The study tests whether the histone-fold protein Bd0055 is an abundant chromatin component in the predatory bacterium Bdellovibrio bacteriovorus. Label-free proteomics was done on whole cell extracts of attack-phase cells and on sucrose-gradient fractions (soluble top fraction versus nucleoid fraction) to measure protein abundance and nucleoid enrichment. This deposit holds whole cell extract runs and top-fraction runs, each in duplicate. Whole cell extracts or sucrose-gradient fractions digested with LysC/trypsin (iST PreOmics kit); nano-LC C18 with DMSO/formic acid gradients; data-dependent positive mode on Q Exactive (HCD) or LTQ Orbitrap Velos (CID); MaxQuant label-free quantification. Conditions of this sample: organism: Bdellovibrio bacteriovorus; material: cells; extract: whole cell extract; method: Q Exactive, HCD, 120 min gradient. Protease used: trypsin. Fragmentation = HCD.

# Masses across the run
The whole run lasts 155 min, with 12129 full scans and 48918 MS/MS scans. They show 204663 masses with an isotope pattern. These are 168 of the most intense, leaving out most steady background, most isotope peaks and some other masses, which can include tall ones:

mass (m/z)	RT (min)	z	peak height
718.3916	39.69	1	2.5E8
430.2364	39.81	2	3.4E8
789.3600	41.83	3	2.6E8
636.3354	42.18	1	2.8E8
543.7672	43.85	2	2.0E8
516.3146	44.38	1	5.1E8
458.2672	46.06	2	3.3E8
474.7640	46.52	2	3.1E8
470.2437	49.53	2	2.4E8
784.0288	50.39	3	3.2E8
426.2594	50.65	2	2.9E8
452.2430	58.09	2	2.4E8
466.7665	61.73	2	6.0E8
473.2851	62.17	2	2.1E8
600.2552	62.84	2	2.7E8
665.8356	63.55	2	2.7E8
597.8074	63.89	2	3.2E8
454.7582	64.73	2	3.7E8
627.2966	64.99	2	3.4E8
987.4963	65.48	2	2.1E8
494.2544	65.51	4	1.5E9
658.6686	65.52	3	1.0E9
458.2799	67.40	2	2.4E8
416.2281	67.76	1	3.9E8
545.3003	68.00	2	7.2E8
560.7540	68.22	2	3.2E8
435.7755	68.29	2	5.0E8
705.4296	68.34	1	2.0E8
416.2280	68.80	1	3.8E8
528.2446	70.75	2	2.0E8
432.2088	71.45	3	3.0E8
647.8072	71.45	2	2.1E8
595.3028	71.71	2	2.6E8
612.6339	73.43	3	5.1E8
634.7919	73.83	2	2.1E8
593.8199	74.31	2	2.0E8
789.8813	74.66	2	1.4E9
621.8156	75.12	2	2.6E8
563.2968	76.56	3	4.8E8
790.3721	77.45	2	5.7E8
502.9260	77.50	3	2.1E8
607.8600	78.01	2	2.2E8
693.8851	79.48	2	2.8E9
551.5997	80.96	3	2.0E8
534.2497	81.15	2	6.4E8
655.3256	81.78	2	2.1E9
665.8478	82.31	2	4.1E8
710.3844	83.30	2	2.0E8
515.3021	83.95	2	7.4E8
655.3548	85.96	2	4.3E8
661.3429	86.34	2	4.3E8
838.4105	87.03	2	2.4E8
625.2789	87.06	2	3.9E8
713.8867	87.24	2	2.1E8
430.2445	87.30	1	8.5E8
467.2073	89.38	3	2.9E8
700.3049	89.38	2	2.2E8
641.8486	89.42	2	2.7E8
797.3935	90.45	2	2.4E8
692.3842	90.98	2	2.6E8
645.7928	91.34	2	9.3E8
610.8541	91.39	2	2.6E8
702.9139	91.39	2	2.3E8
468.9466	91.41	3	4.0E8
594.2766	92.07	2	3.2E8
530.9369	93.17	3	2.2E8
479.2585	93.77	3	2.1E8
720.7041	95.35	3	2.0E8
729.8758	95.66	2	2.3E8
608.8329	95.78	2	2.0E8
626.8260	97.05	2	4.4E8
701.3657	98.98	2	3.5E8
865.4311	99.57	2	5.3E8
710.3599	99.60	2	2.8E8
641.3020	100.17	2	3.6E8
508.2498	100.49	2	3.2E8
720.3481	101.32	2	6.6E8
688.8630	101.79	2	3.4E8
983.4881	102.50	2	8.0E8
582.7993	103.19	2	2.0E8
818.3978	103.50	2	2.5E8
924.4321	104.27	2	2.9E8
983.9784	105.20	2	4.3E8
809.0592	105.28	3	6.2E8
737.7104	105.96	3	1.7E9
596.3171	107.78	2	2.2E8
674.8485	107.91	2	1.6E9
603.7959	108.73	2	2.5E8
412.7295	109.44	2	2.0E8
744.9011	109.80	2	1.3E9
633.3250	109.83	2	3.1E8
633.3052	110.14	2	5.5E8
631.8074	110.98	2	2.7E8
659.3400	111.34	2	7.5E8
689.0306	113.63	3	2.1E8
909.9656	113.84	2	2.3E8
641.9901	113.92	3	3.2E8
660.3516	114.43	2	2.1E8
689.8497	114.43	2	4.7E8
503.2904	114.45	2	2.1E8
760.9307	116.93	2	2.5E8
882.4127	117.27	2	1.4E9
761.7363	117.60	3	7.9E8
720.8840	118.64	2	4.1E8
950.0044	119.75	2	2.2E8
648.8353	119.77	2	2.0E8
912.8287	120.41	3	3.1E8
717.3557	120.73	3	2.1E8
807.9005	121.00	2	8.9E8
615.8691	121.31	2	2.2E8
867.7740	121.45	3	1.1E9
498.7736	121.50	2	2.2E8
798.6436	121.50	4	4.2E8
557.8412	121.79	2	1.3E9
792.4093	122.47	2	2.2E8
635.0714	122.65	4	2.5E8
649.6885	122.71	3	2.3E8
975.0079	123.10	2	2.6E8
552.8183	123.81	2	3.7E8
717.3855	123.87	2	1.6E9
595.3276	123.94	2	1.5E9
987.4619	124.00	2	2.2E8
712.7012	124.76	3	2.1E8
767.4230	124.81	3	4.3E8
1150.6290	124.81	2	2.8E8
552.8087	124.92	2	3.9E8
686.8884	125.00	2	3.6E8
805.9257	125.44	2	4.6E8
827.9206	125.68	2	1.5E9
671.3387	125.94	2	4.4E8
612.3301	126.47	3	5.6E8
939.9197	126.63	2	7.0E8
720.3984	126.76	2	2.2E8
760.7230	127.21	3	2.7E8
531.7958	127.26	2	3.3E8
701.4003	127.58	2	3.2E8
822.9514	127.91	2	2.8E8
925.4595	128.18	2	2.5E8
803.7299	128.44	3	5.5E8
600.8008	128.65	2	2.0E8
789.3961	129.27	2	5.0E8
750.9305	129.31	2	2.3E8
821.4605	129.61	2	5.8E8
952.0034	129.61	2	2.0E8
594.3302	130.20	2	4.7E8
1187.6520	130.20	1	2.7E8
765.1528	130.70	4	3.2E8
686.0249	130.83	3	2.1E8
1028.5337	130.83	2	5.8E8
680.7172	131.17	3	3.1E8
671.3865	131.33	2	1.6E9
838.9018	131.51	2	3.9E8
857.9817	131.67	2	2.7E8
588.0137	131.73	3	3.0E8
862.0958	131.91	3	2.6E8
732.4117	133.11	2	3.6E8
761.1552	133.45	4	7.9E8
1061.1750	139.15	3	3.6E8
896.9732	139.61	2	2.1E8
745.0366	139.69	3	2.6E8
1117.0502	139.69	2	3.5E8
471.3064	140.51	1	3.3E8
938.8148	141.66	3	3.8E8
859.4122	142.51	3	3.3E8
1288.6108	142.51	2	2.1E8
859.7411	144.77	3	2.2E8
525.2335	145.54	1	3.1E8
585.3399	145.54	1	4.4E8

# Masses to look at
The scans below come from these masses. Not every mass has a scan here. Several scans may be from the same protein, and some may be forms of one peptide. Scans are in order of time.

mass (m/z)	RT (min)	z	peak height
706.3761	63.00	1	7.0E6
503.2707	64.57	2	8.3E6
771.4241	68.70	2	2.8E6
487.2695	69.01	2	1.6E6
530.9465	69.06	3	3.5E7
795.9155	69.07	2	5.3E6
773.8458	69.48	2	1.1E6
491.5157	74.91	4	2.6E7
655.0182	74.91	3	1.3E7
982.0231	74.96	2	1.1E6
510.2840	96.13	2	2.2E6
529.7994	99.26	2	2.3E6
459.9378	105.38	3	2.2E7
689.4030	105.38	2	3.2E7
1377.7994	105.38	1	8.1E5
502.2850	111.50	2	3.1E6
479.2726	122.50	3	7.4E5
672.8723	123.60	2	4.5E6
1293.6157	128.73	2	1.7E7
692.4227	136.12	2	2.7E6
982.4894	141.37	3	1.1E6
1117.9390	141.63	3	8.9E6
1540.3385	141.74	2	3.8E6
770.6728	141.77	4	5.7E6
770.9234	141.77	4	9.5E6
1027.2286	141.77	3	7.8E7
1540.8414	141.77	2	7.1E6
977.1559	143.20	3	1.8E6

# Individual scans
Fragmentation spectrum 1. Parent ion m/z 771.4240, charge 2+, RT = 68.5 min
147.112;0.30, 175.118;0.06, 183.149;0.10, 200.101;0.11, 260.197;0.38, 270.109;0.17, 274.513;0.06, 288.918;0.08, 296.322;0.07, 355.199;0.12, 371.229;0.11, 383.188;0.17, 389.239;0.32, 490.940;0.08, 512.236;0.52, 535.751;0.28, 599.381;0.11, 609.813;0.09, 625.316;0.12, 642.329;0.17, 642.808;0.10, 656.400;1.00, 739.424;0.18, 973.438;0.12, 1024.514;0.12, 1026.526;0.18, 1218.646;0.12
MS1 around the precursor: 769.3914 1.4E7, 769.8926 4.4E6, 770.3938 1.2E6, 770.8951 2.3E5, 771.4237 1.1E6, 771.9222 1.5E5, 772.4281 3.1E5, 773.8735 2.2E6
ID: IEKGTGGWGGPLELK (prob. 55%)
Peak identities: [(147.112, "y1"), (260.197, "y2"), (371.229, "b3"), (389.239, "y3"), (599.381, "y5"), (656.400, "y6")]

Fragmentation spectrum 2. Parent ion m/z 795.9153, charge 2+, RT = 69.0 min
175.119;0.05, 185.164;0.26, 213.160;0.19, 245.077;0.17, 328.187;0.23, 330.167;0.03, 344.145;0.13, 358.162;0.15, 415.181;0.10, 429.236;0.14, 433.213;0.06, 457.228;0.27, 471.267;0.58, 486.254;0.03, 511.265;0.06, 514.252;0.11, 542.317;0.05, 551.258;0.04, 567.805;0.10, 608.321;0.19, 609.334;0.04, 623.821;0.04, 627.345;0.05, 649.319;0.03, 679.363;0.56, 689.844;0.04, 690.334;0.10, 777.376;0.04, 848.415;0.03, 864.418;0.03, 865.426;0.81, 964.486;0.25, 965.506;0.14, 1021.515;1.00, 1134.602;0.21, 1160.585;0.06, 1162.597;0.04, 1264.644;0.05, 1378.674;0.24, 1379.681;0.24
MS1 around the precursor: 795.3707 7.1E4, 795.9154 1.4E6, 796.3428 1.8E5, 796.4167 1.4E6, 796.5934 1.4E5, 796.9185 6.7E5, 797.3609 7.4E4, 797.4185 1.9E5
ID: IVDELGVADAHPAGAR (prob. 99%)
Peak identities: [(175.119, "y1"), (185.164, "a2"), (213.160, "b2"), (245.077, "int(DE)"), (328.187, "b3"), (344.145, "int(VDE)"), (358.162, "int(DEL)"), (415.181, "int(DELG)"), (429.236, "a4"), (433.213, "y9++"), (457.228, "b4"), (471.267, "y5"), (511.265, "y11++"), (567.805, "y12++"), (608.321, "y6"), (623.821, "y13-NH3++"), (679.363, "y7"), (689.844, "y14++"), (865.426, "y9"), (964.486, "y10"), (965.506, "b10-H2O"), (1021.515, "y11"), (1134.602, "y12"), (1378.674, "y14"), (1379.681, "y14 13C")]

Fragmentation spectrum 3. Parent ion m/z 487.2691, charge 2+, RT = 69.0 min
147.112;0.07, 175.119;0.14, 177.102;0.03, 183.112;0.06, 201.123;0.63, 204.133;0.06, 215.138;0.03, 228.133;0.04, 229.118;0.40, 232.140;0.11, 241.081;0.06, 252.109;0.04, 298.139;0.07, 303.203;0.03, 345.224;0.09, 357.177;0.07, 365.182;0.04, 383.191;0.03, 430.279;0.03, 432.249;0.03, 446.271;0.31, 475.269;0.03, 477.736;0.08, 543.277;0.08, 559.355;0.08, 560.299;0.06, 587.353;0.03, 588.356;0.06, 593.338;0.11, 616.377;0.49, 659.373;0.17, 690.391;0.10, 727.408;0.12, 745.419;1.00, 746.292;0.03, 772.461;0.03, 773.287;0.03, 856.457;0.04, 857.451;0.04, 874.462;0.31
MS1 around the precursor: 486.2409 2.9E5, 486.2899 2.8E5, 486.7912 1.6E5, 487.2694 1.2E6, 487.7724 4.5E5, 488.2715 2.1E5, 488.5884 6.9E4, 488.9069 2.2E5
ID: VEEGLTLGR (prob. 99%)
Peak identities: [(175.119, "y1"), (201.123, "a2"), (215.138, "int(LT)"), (229.118, "b2"), (232.140, "y2"), (345.224, "y3"), (446.271, "y4"), (559.355, "y5"), (616.377, "y6"), (727.408, "y7-H2O"), (745.419, "y7"), (856.457, "y8-H2O"), (874.462, "y8")]
Probable second peptide in the scan: NHGYDDAPYAALR (3+), giving b2 252.109, y4 430.279, y5 593.338, y6 690.391, b7 773.287

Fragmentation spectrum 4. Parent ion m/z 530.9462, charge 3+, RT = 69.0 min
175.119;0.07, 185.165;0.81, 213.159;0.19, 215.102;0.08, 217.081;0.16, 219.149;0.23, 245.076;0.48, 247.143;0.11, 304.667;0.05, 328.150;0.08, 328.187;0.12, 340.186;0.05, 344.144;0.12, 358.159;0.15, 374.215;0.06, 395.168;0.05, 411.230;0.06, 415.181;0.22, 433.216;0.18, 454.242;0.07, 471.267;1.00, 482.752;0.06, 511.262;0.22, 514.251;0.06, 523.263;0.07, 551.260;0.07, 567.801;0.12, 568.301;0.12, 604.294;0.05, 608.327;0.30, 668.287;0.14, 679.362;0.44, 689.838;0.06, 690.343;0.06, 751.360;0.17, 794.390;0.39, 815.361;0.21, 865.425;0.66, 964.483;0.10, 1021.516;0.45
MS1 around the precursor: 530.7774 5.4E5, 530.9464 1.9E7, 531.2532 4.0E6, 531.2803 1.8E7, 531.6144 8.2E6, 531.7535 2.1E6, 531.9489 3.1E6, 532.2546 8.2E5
The same neutral mass as scan 2, in a different charge state and at about the same time. Shared peaks include scan 2's y6, y7, y9, y9++, y11, y11++, y12++ and y14++.
ID: IVDELGVADAHPAGAR (prob. 99%)
Peak identities: [(175.119, "y1"), (185.165, "a2"), (213.159, "b2"), (215.102, "int(VD)"), (217.081, "int(DE-CO)"), (245.076, "int(DE)"), (304.667, "y6++"), (328.187, "b3"), (340.186, "y7++"), (344.144, "int(VDE)"), (358.159, "int(DEL)"), (374.215, "y4"), (395.168, "int(ADAH)"), (415.181, "int(DELG)"), (433.216, "y9++"), (454.242, "y5-NH3"), (471.267, "y5"), (482.752, "y10++"), (511.262, "y11++"), (567.801, "y12++"), (568.301, "y12++ 13C"), (608.327, "y6"), (679.362, "y7"), (689.838, "y14++"), (690.343, "y14++ 13C"), (794.390, "y8"), (865.425, "y9"), (1021.516, "y11")]

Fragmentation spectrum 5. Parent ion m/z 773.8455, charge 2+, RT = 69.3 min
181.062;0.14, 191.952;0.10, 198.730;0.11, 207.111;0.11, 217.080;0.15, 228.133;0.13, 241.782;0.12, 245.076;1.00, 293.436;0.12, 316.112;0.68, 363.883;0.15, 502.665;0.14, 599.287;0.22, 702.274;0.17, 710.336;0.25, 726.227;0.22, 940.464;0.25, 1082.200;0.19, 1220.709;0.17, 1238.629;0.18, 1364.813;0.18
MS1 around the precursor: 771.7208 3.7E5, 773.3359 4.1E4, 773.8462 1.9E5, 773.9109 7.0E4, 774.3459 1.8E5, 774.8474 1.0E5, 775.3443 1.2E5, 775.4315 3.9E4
ID: DEAYQNQVYM(ox)AAK (prob. 90%)
Peak identities: [(217.080, "a2"), (228.133, "int(QV)"), (245.076, "b2"), (316.112, "b3"), (599.287, "y5"), (940.464, "y8")]

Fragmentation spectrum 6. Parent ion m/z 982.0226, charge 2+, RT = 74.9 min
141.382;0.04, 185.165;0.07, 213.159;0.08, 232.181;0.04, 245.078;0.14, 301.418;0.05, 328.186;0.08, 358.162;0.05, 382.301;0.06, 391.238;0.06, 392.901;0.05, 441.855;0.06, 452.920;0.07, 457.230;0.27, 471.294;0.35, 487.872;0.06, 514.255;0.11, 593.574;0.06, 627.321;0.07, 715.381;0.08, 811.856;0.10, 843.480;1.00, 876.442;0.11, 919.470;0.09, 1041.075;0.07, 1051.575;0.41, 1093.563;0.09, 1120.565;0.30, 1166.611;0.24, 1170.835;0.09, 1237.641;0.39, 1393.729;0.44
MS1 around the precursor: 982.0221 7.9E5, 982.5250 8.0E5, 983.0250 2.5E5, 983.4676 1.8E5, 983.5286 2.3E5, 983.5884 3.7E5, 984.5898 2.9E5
Relative to scan 4, the neutral mass is about 372.21 Da heavier. Shared peaks include scan 4's b2 and b3. Shifted by that mass: that scan's y5 to 843.480 (y8 here), y7 to 1051.575 (y10 here), y8 to 1166.611 (y11 here), y9 to 1237.641 (y12 here), y11 to 1393.729 (y14 here).
ID: IVDELGVADAHPAGARPFK (prob. 99%)
Peak identities: [(185.165, "a2"), (213.159, "b2"), (245.078, "int(DE)"), (328.186, "b3"), (358.162, "int(DEL)"), (391.238, "y3"), (457.230, "b4"), (843.480, "y8"), (1051.575, "y10"), (1120.565, "b11"), (1166.611, "y11"), (1237.641, "y12"), (1393.729, "y14")]

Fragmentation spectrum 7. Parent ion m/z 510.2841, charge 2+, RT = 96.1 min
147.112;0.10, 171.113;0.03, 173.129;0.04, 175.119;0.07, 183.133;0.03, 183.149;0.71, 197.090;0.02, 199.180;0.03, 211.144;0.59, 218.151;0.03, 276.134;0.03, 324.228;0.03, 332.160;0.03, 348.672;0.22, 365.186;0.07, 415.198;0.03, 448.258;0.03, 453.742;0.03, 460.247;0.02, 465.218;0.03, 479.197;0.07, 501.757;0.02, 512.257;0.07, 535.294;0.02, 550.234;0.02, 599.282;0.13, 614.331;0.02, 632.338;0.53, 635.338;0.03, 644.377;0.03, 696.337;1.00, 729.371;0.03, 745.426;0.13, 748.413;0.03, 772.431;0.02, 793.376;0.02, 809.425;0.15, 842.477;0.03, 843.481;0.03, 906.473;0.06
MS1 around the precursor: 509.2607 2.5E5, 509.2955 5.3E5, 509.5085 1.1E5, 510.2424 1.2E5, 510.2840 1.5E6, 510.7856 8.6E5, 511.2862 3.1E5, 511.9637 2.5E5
ID: LPLPSFM(ox)AK (prob. 99%)
Peak identities: [(147.112, "y1"), (183.149, "a2"), (211.144, "b2"), (218.151, "y2"), (324.228, "b3"), (332.160, "int(PSF)"), (348.672, "y6++"), (365.186, "y3"), (448.258, "y4-CH4SO"), (453.742, "y8++"), (479.197, "int(PSFM(ox))"), (512.257, "y4"), (550.234, "int(PSFM(ox)A)"), (599.282, "y5"), (632.338, "y6-CH4SO"), (696.337, "y6"), (745.426, "y7-CH4SO"), (809.425, "y7"), (842.477, "y8-CH4SO"), (906.473, "y8")]

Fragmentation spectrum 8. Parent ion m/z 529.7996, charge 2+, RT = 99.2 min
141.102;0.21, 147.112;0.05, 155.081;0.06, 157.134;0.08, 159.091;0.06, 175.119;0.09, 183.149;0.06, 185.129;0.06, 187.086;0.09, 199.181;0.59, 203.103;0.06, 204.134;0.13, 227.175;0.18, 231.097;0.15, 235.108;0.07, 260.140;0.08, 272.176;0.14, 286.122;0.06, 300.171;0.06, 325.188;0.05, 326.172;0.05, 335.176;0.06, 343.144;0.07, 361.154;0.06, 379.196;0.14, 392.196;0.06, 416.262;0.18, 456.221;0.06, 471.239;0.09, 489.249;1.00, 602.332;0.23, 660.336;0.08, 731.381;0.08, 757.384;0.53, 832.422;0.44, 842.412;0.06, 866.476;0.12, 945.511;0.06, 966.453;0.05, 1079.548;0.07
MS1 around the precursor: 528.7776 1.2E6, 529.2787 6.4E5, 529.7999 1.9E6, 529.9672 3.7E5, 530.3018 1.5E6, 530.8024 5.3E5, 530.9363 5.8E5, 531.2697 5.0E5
ID: LLTELPGMGK (prob. 99%)
Peak identities: [(147.112, "y1"), (155.081, "int(PG)"), (199.181, "a2"), (203.103, "int(TE-CO)"), (204.134, "y2"), (227.175, "b2"), (231.097, "int(TE)"), (286.122, "int(PGM)"), (335.176, "y3"), (343.144, "int(PGMG)"), (392.196, "y4"), (489.249, "y5"), (602.332, "y6"), (731.381, "y7"), (832.422, "y8"), (945.511, "y9")]

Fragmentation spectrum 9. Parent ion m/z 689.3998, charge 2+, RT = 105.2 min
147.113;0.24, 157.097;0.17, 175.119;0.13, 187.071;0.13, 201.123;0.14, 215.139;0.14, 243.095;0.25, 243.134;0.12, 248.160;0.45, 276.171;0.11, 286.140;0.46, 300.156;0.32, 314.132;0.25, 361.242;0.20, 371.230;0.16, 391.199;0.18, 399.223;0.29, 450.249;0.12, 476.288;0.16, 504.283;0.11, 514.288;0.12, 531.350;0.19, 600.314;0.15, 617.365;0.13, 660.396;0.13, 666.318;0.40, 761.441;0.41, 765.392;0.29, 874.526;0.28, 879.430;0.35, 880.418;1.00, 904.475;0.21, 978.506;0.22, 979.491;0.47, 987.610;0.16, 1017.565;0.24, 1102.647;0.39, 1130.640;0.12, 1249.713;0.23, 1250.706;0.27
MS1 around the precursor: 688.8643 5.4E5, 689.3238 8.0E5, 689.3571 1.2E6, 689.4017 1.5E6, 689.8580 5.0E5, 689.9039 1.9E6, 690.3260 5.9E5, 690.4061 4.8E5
ID: KFDILTEGIITK (prob. 90%)
Peak identities: [(147.113, "y1"), (248.160, "y2"), (276.171, "b2"), (300.156, "int(EGI)"), (361.242, "y3"), (391.199, "b3"), (476.288, "a4"), (504.283, "b4"), (531.350, "y5"), (617.365, "b5"), (660.396, "y6"), (761.441, "y7"), (874.526, "y8"), (904.475, "b8"), (987.610, "y9"), (1017.565, "b9"), (1102.647, "y10"), (1130.640, "b10"), (1249.713, "y11")]

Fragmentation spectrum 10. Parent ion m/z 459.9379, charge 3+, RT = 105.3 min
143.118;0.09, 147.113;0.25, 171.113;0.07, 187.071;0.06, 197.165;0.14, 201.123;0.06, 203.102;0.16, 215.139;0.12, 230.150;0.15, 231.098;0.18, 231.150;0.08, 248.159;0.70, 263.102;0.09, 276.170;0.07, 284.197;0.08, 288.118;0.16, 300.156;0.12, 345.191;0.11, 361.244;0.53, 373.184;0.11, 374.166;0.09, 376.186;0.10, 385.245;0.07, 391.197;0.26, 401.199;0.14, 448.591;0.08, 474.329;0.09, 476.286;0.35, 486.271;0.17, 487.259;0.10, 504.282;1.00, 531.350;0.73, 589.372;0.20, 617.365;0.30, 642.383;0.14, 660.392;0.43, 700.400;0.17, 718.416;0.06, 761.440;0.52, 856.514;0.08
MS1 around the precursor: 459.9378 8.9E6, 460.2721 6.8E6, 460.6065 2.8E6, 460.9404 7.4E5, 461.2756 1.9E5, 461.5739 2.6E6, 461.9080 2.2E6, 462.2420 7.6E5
The same neutral mass as scan 9, at another charge and at about the same time. Shared peaks include scan 9's b4, b5, y1, y2, y3, y5, y6 and y7.
ID: KFDILTEGIITK (prob. 99%)
Peak identities: [(143.118, "int(GI-CO)"), (147.113, "y1"), (171.113, "int(GI)"), (187.071, "int(EG)"), (203.102, "int(TE-CO)"), (215.139, "int(LT)"), (230.150, "y2-H2O"), (231.098, "int(TE)"), (248.159, "y2"), (263.102, "int(FD)"), (276.170, "b2"), (284.197, "int(GII)"), (288.118, "int(TEG)"), (300.156, "int(EGI)"), (361.244, "y3"), (373.184, "b3-H2O"), (374.166, "b3-NH3"), (376.186, "int(FDI)"), (385.245, "int(GIIT)"), (391.197, "b3"), (474.329, "y4"), (476.286, "a4"), (486.271, "b4-H2O"), (487.259, "b4-NH3"), (504.282, "b4"), (531.350, "y5"), (589.372, "a5"), (617.365, "b5"), (642.383, "y6-H2O"), (660.392, "y6"), (700.400, "b6-H2O"), (718.416, "b6"), (761.440, "y7"), (856.514, "y8-H2O")]

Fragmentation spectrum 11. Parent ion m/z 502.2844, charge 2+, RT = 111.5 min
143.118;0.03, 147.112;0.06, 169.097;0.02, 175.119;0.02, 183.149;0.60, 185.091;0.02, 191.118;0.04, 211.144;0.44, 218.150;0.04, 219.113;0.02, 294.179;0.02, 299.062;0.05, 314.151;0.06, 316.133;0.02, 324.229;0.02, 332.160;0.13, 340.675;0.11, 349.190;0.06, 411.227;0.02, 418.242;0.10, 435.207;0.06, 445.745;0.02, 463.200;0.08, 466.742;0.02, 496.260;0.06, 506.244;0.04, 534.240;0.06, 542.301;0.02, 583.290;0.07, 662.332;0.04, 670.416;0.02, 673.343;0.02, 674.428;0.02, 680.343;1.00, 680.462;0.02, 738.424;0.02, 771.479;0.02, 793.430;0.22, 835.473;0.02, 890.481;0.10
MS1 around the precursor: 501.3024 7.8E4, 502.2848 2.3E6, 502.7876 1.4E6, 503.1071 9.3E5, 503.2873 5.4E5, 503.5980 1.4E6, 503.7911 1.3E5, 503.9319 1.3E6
Compared with scan 7, the neutral mass is about 16.00 Da lighter. Shared peaks include that scan's b2, b3, y1 and y2. Moved by the same mass, divided by the ion's charge: that scan's y3 to 349.190, y4 to 496.260, y5 to 583.290, y6 to 680.343, y6++ to 340.675.
ID: LPLPSFMAK (prob. 99%)
Peak identities: [(147.112, "y1"), (183.149, "a2"), (185.091, "int(PS)"), (211.144, "b2"), (218.150, "y2"), (324.229, "b3"), (332.160, "y3-NH3"), (340.675, "y6++"), (349.190, "y3"), (445.745, "y8++"), (463.200, "int(PSFM)"), (496.260, "y4"), (534.240, "int(PSFMA)"), (542.301, "int(PLPSF)"), (583.290, "y5"), (662.332, "y6-H2O"), (680.343, "y6"), (793.430, "y7"), (890.481, "y8")]

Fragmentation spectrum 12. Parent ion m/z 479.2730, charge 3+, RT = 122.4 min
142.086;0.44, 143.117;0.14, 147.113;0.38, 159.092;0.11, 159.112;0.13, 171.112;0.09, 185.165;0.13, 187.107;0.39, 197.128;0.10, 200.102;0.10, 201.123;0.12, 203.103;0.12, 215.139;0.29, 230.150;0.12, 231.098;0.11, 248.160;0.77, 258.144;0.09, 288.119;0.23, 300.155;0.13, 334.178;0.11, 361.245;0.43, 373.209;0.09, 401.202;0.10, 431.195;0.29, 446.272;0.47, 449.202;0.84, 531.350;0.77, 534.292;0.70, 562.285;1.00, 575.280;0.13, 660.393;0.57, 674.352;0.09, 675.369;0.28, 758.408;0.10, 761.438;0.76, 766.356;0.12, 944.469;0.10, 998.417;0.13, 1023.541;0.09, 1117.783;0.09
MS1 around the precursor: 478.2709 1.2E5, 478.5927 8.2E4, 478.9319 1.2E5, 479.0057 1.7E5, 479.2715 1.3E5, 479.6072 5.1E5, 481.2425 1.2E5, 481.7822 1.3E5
Against scan 10, the neutral mass is about 58.01 Da heavier. Recurring here: scan 10's y1, y2, y3, y5, y6 and y7. Moved by the same mass: scan 10's b2 to 334.178, b3 to 449.202, b4 to 562.285, b5 to 675.369.
ID: K(cm)FDILTEGIITK (prob. 75%)
Peak identities: [(143.117, "int(GI-CO)"), (147.113, "y1"), (159.112, "a1"), (171.112, "int(GI)"), (197.128, "int(LT-H2O)"), (203.103, "int(TE-CO)"), (215.139, "int(LT)"), (230.150, "y2-H2O"), (231.098, "int(TE)"), (248.160, "y2"), (288.119, "int(TEG)"), (300.155, "int(EGI)"), (334.178, "b2"), (361.245, "y3"), (401.202, "int(LTEG)"), (431.195, "b3-H2O"), (449.202, "b3"), (531.350, "y5"), (534.292, "a4"), (562.285, "b4"), (660.393, "y6"), (675.369, "b5"), (758.408, "b6-H2O"), (761.438, "y7"), (944.469, "b8-H2O")]

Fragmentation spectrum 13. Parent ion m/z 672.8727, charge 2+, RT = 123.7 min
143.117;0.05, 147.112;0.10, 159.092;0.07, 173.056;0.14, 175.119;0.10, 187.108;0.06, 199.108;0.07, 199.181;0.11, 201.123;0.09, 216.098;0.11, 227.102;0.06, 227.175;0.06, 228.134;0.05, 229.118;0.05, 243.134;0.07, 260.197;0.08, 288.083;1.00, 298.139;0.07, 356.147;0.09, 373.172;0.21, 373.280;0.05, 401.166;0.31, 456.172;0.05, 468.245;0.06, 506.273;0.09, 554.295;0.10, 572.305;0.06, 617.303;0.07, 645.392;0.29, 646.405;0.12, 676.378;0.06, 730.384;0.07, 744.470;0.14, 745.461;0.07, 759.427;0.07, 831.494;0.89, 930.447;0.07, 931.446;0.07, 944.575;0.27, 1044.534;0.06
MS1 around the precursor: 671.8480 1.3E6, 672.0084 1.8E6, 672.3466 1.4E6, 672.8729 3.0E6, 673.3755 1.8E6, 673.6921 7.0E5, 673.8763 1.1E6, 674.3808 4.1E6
ID: DGDLISVGNTLIK (prob. 99%)
Peak identities: [(147.112, "y1"), (173.056, "b2"), (187.108, "int(SV)"), (199.181, "int(LI-CO)"), (201.123, "int(IS)"), (216.098, "int(NT)"), (227.175, "int(LI)"), (229.118, "int(DL)"), (260.197, "y2"), (288.083, "b3"), (373.172, "a4"), (373.280, "y3"), (401.166, "b4"), (645.392, "y6"), (744.470, "y7"), (831.494, "y8"), (944.575, "y9")]

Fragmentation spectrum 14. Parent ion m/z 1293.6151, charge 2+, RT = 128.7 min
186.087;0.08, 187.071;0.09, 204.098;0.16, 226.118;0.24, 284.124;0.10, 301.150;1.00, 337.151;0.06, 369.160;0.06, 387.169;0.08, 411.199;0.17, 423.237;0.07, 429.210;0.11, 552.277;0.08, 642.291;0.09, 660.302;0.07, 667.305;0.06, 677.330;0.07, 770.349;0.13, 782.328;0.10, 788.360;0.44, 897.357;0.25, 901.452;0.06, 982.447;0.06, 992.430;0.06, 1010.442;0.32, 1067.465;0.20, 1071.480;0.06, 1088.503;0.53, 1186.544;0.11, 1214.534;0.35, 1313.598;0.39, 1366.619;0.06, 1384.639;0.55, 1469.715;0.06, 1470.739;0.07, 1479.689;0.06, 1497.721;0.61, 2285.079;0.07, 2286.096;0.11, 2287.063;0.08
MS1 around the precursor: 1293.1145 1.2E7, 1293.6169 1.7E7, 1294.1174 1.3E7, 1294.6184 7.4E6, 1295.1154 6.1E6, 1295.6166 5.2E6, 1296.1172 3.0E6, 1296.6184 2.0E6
ID: unassigned

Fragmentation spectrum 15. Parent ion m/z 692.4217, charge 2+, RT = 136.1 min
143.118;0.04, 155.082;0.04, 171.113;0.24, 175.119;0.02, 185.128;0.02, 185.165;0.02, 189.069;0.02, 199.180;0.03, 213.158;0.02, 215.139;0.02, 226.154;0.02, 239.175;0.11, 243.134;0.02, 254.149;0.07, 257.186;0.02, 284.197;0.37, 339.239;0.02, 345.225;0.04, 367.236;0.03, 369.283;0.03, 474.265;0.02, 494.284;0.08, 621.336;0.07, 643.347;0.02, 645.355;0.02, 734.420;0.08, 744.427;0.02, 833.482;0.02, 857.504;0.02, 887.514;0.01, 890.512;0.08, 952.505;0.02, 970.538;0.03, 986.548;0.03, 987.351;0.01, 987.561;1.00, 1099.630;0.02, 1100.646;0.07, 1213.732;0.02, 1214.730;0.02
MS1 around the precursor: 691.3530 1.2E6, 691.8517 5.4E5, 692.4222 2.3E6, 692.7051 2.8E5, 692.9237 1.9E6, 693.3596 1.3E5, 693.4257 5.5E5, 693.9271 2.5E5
ID: VALLPGVIFELGR (prob. 99%)
Peak identities: [(143.118, "a2"), (155.082, "int(PG)"), (171.113, "b2"), (175.119, "y1"), (185.128, "int(AL)"), (185.165, "int(VI-CO)"), (213.158, "int(VI)"), (215.139, "int(EL-CO)"), (243.134, "int(EL)"), (254.149, "int(PGV)"), (284.197, "b3"), (345.225, "y3"), (367.236, "int(LPGV)"), (474.265, "y4"), (494.284, "y9++"), (621.336, "y5"), (643.347, "int(PGVIFE)"), (734.420, "y6"), (833.482, "y7"), (890.512, "y8"), (970.538, "y9-NH3"), (987.561, "y9"), (1100.646, "y10"), (1213.732, "y11"), (1214.730, "y11 13C")]

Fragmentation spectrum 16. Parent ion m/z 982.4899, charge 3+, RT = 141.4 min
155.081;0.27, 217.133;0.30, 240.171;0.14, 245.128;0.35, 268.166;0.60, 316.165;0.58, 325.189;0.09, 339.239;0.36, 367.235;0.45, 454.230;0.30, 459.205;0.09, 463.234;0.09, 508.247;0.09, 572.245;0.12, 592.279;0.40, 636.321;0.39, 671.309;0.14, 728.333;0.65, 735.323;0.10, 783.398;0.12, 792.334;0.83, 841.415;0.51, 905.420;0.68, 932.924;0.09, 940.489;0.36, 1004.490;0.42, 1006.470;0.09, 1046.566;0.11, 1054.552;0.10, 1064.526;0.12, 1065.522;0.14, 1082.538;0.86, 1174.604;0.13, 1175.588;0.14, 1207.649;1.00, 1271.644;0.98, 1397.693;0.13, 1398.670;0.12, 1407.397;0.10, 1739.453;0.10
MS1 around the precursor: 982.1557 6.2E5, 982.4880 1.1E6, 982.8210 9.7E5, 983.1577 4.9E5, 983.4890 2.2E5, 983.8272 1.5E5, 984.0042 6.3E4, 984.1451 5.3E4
ID: LTDEPNLEAVPFAFEPGLVIGYYSM(ox)R picked at isotope +1 (prob. 90%)
Peak identities: [(155.081, "int(PG)"), (217.133, "int(PF-CO)"), (245.128, "int(PF)"), (268.166, "int(AVP)"), (316.165, "int(PFA)"), (325.189, "int(PNL)"), (367.235, "int(PGLV)"), (454.230, "int(EPNL)"), (459.205, "b4"), (463.234, "int(PFAF)"), (572.245, "y4"), (592.279, "int(PFAFE)"), (636.321, "y11++"), (728.333, "y6-CH4SO"), (735.323, "y5"), (783.398, "b7"), (792.334, "y6"), (841.415, "y7-CH4SO"), (905.420, "y7"), (940.489, "y8-CH4SO"), (1004.490, "y8"), (1064.526, "b10-H2O"), (1065.522, "b10-NH3"), (1082.538, "b10"), (1174.604, "y10"), (1207.649, "y11-CH4SO"), (1271.644, "y11"), (1397.693, "b13")]

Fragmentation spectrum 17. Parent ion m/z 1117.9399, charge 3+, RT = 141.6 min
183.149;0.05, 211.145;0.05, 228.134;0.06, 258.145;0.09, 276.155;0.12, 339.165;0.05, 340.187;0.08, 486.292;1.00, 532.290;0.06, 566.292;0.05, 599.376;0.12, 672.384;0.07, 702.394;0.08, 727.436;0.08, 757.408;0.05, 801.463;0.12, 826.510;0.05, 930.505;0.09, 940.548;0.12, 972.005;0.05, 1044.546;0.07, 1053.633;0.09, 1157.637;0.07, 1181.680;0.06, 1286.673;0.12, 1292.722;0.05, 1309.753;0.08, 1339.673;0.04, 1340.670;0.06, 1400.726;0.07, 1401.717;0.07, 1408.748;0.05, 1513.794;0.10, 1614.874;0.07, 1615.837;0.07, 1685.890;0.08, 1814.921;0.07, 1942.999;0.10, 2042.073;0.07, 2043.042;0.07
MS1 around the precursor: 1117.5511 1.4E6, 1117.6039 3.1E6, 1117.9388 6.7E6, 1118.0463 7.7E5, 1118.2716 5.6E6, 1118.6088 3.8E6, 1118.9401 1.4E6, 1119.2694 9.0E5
ID: DRFIGLVENLENLTAEQVQQLNVQIPIEK picked at isotope +1 (prob. 99%)
Peak identities: [(183.149, "int(IP-CO)"), (211.145, "int(IP)"), (228.134, "int(NL)"), (258.145, "y2-H2O"), (276.155, "y2"), (340.187, "int(PIE)"), (486.292, "y4"), (532.290, "b4"), (599.376, "y5"), (702.394, "b6"), (727.436, "y6"), (757.408, "b13++"), (801.463, "b7"), (826.510, "y7"), (930.505, "b8"), (940.548, "y8"), (972.005, "b17++"), (1044.546, "b9"), (1053.633, "y9"), (1157.637, "b10"), (1181.680, "y10"), (1286.673, "b11"), (1292.722, "y11-NH3"), (1309.753, "y11"), (1400.726, "b12"), (1513.794, "b13"), (1614.874, "b14"), (1685.890, "b15"), (1814.921, "b16"), (1942.999, "b17"), (2042.073, "b18")]

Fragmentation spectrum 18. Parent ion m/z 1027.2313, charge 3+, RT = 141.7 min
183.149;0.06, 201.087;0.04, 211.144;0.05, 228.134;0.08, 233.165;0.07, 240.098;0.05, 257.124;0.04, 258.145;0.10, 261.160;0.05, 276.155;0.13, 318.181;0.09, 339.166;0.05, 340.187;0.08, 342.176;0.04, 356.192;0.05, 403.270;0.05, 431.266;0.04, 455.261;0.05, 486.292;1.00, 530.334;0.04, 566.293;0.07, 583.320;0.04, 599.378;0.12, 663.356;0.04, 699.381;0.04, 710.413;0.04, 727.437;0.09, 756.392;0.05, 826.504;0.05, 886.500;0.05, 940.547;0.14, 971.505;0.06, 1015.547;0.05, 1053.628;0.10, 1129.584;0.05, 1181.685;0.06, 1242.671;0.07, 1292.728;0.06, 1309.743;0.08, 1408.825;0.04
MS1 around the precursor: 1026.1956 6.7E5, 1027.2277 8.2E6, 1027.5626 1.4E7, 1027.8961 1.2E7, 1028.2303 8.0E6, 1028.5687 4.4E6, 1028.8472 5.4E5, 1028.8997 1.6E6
ID: FIGLVENLENLTAEQVQQLNVQIPIEK (prob. 99%)
Peak identities: [(183.149, "int(IP-CO)"), (201.087, "int(AE)"), (211.144, "int(IP)"), (228.134, "int(NL)"), (233.165, "a2"), (257.124, "int(QQ)"), (258.145, "y2-H2O"), (261.160, "b2"), (276.155, "y2"), (318.181, "b3"), (340.187, "int(PIE)"), (342.176, "int(NVQ)"), (356.192, "int(QVQ)"), (403.270, "a4"), (431.266, "b4"), (455.261, "int(QLNV)"), (486.292, "y4"), (530.334, "b5"), (599.378, "y5"), (710.413, "y6-NH3"), (727.437, "y6"), (756.392, "b7-NH3"), (826.504, "y7"), (886.500, "b8"), (940.547, "y8"), (1015.547, "b9"), (1053.628, "y9"), (1129.584, "b10"), (1181.685, "y10"), (1242.671, "b11"), (1292.728, "y11-NH3"), (1309.743, "y11"), (1408.825, "y12")]

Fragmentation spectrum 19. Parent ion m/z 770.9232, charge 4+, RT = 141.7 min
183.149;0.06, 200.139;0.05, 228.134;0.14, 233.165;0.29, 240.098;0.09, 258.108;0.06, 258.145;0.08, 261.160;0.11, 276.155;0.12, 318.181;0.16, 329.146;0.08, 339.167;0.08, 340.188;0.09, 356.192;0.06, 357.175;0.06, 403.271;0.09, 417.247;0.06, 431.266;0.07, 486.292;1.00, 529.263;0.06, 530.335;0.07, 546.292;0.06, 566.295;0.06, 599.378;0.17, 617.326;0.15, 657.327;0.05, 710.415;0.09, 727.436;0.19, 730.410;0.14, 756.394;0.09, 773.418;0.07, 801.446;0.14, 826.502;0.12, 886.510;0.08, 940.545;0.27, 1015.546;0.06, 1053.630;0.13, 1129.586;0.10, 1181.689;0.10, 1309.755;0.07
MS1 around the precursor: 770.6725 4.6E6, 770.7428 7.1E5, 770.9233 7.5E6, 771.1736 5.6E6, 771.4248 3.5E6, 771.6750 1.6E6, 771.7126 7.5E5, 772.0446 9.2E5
ID: FIGLVENLENLTAEQVQQLNVQIPIEK picked at isotope +1 (prob. 98%)
Peak identities: [(200.139, "int(NL-CO)"), (228.134, "int(NL)"), (233.165, "a2"), (240.098, "int(EQ-H2O)"), (258.108, "int(EQ)"), (258.145, "y2-H2O"), (261.160, "b2"), (276.155, "y2"), (318.181, "b3"), (329.146, "int(AEQ)"), (339.167, "int(ENL-H2O)"), (340.188, "int(PIE)"), (356.192, "int(QVQ)"), (357.175, "int(ENL)"), (403.271, "a4"), (431.266, "b4"), (486.292, "y4"), (530.335, "b5"), (599.378, "y5"), (710.415, "y6-NH3"), (727.436, "y6"), (756.394, "b7-NH3"), (773.418, "b7"), (826.502, "y7"), (886.510, "b8"), (940.545, "y8"), (1015.546, "b9"), (1053.630, "y9"), (1129.586, "b10"), (1181.689, "y10"), (1309.755, "y11")]

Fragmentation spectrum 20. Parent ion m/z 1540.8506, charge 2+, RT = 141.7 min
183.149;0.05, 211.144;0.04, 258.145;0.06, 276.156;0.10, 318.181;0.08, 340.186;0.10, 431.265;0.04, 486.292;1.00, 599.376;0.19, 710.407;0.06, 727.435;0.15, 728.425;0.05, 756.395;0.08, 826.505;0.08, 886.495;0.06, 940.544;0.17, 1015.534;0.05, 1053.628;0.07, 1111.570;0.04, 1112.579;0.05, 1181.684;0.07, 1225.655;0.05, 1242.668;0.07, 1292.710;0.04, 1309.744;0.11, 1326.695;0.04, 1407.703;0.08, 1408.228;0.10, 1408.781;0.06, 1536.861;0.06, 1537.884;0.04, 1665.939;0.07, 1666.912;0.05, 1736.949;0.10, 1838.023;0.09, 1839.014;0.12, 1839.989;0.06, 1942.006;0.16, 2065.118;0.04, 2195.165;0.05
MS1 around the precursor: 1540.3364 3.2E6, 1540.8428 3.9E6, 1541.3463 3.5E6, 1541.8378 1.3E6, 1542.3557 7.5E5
ID: FIGLVENLENLTAEQVQQLNVQIPIEK picked at isotope +1 (prob. 90%)
Peak identities: [(183.149, "int(IP-CO)"), (211.144, "int(IP)"), (258.145, "y2-H2O"), (276.156, "y2"), (318.181, "b3"), (340.186, "int(PIE)"), (431.265, "b4"), (486.292, "y4"), (599.376, "y5"), (710.407, "y6-NH3"), (727.435, "y6"), (756.395, "b7-NH3"), (826.505, "y7"), (886.495, "b8"), (940.544, "y8"), (1015.534, "b9"), (1053.628, "y9"), (1111.570, "b10-H2O"), (1112.579, "b10-H2O 13C"), (1181.684, "y10"), (1225.655, "b11-NH3"), (1242.668, "b11"), (1292.710, "y11-NH3"), (1309.744, "y11"), (1326.695, "b12-NH3"), (1536.861, "y13"), (1665.939, "y14"), (1736.949, "y15"), (1838.023, "y16"), (1839.014, "y16 13C"), (2065.118, "y18")]

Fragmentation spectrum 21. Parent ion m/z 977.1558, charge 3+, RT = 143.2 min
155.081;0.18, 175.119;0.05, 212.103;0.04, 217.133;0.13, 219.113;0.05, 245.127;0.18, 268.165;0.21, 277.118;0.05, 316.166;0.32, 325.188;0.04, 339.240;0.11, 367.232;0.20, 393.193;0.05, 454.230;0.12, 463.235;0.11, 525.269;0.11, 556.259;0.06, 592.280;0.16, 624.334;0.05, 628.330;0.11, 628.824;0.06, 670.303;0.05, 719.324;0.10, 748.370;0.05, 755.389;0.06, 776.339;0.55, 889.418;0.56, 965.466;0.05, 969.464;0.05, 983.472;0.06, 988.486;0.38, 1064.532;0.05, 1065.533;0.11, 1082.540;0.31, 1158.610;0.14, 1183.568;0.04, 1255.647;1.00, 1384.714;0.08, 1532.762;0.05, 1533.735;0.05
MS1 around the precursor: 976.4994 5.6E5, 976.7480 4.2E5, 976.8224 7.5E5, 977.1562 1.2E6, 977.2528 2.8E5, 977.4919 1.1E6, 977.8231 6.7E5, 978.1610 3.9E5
ID: LTDEPNLEAVPFAFEPGLVIGYYSMR picked at isotope +1 (prob. 99%)
Peak identities: [(155.081, "int(PG)"), (175.119, "y1"), (212.103, "int(PN)"), (217.133, "int(PF-CO)"), (219.113, "int(FA)"), (245.127, "int(PF)"), (268.165, "int(AVP)"), (277.118, "int(FE)"), (316.166, "int(PFA)"), (325.188, "int(PNL)"), (367.232, "int(PGLV)"), (393.193, "y3"), (454.230, "int(EPNL)"), (463.235, "int(PFAF)"), (525.269, "int(PNLEA)"), (556.259, "b5"), (592.280, "int(PFAFE)"), (624.334, "int(PNLEAV)"), (628.330, "y11++"), (670.303, "b6"), (719.324, "y5"), (776.339, "y6"), (889.418, "y7"), (965.466, "b9-H2O"), (983.472, "b9"), (988.486, "y8"), (1064.532, "b10-H2O"), (1065.533, "b10-H2O 13C"), (1082.540, "b10"), (1158.610, "y10"), (1255.647, "y11"), (1384.714, "y12")]

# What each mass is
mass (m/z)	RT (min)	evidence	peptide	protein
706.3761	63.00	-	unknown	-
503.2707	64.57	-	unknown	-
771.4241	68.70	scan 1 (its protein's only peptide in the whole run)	IEKGTGGWGGPLELK (uncertain)	srlE, if the peptide is right (rests on one peptide)
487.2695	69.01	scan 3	VEEGLTLGR	FHA domain-containing protein (Q6MRP4)
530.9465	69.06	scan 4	IVDELGVADAHPAGAR	2-methylcitrate dehydratase (Q6MKA6)
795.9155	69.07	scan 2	IVDELGVADAHPAGAR	2-methylcitrate dehydratase (Q6MKA6)
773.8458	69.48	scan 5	DEAYQNQVYM(ox)AAK	rpsD2
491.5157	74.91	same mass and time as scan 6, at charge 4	IVDELGVADAHPAGARPFK	2-methylcitrate dehydratase (Q6MKA6)
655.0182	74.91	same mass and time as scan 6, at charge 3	IVDELGVADAHPAGARPFK	2-methylcitrate dehydratase (Q6MKA6)
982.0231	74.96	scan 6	IVDELGVADAHPAGARPFK	2-methylcitrate dehydratase (Q6MKA6)
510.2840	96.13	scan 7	LPLPSFM(ox)AK	rpsD2
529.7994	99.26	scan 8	LLTELPGMGK	rpsD2
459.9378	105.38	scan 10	KFDILTEGIITK	2-methylcitrate dehydratase (Q6MKA6)
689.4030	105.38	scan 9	KFDILTEGIITK	2-methylcitrate dehydratase (Q6MKA6)
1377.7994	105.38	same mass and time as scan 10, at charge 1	KFDILTEGIITK	2-methylcitrate dehydratase (Q6MKA6)
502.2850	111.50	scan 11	LPLPSFMAK	rpsD2
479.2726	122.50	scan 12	K(cm)FDILTEGIITK (uncertain)	2-methylcitrate dehydratase (Q6MKA6), if the peptide is right
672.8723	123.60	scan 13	DGDLISVGNTLIK	FHA domain-containing protein (Q6MRP4)
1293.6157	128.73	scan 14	unknown	-
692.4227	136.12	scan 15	VALLPGVIFELGR	FHA domain-containing protein (Q6MRP4)
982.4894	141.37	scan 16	LTDEPNLEAVPFAFEPGLVIGYYSM(ox)R picked at isotope +1	rpsD2
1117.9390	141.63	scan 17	DRFIGLVENLENLTAEQVQQLNVQIPIEK picked at isotope +1	2-methylcitrate dehydratase (Q6MKA6)
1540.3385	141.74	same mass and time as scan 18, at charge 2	FIGLVENLENLTAEQVQQLNVQIPIEK	2-methylcitrate dehydratase (Q6MKA6)
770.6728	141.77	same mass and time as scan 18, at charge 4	FIGLVENLENLTAEQVQQLNVQIPIEK	2-methylcitrate dehydratase (Q6MKA6)
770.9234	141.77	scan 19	FIGLVENLENLTAEQVQQLNVQIPIEK picked at isotope +1	2-methylcitrate dehydratase (Q6MKA6)
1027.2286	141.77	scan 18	FIGLVENLENLTAEQVQQLNVQIPIEK	2-methylcitrate dehydratase (Q6MKA6)
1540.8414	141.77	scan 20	FIGLVENLENLTAEQVQQLNVQIPIEK picked at isotope +1	2-methylcitrate dehydratase (Q6MKA6)
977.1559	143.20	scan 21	LTDEPNLEAVPFAFEPGLVIGYYSMR picked at isotope +1	rpsD2

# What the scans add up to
- Scans 2, 4, 6, 9, 10, 17, 18, 19 and 20: 5 peptides of 2-methylcitrate dehydratase (Bd2500, Q6MKA6). These scans cover residues 422-440, 447-458 and 462-490 of its 502 residues. Scan 12 may belong here too.
- Scans 3, 13 and 15: 3 peptides of FHA domain-containing protein (Bd0031, Q6MRP4). These scans cover residues 19-27, 75-87 and 213-225 of its 229 residues.
- Scans 5, 7, 8, 11, 16 and 21: 4 peptides of Small ribosomal subunit protein uS4B (rpsD2, Q6MIP0). These scans cover residues 16-25, 146-158, 163-171 and 182-207 of its 208 residues.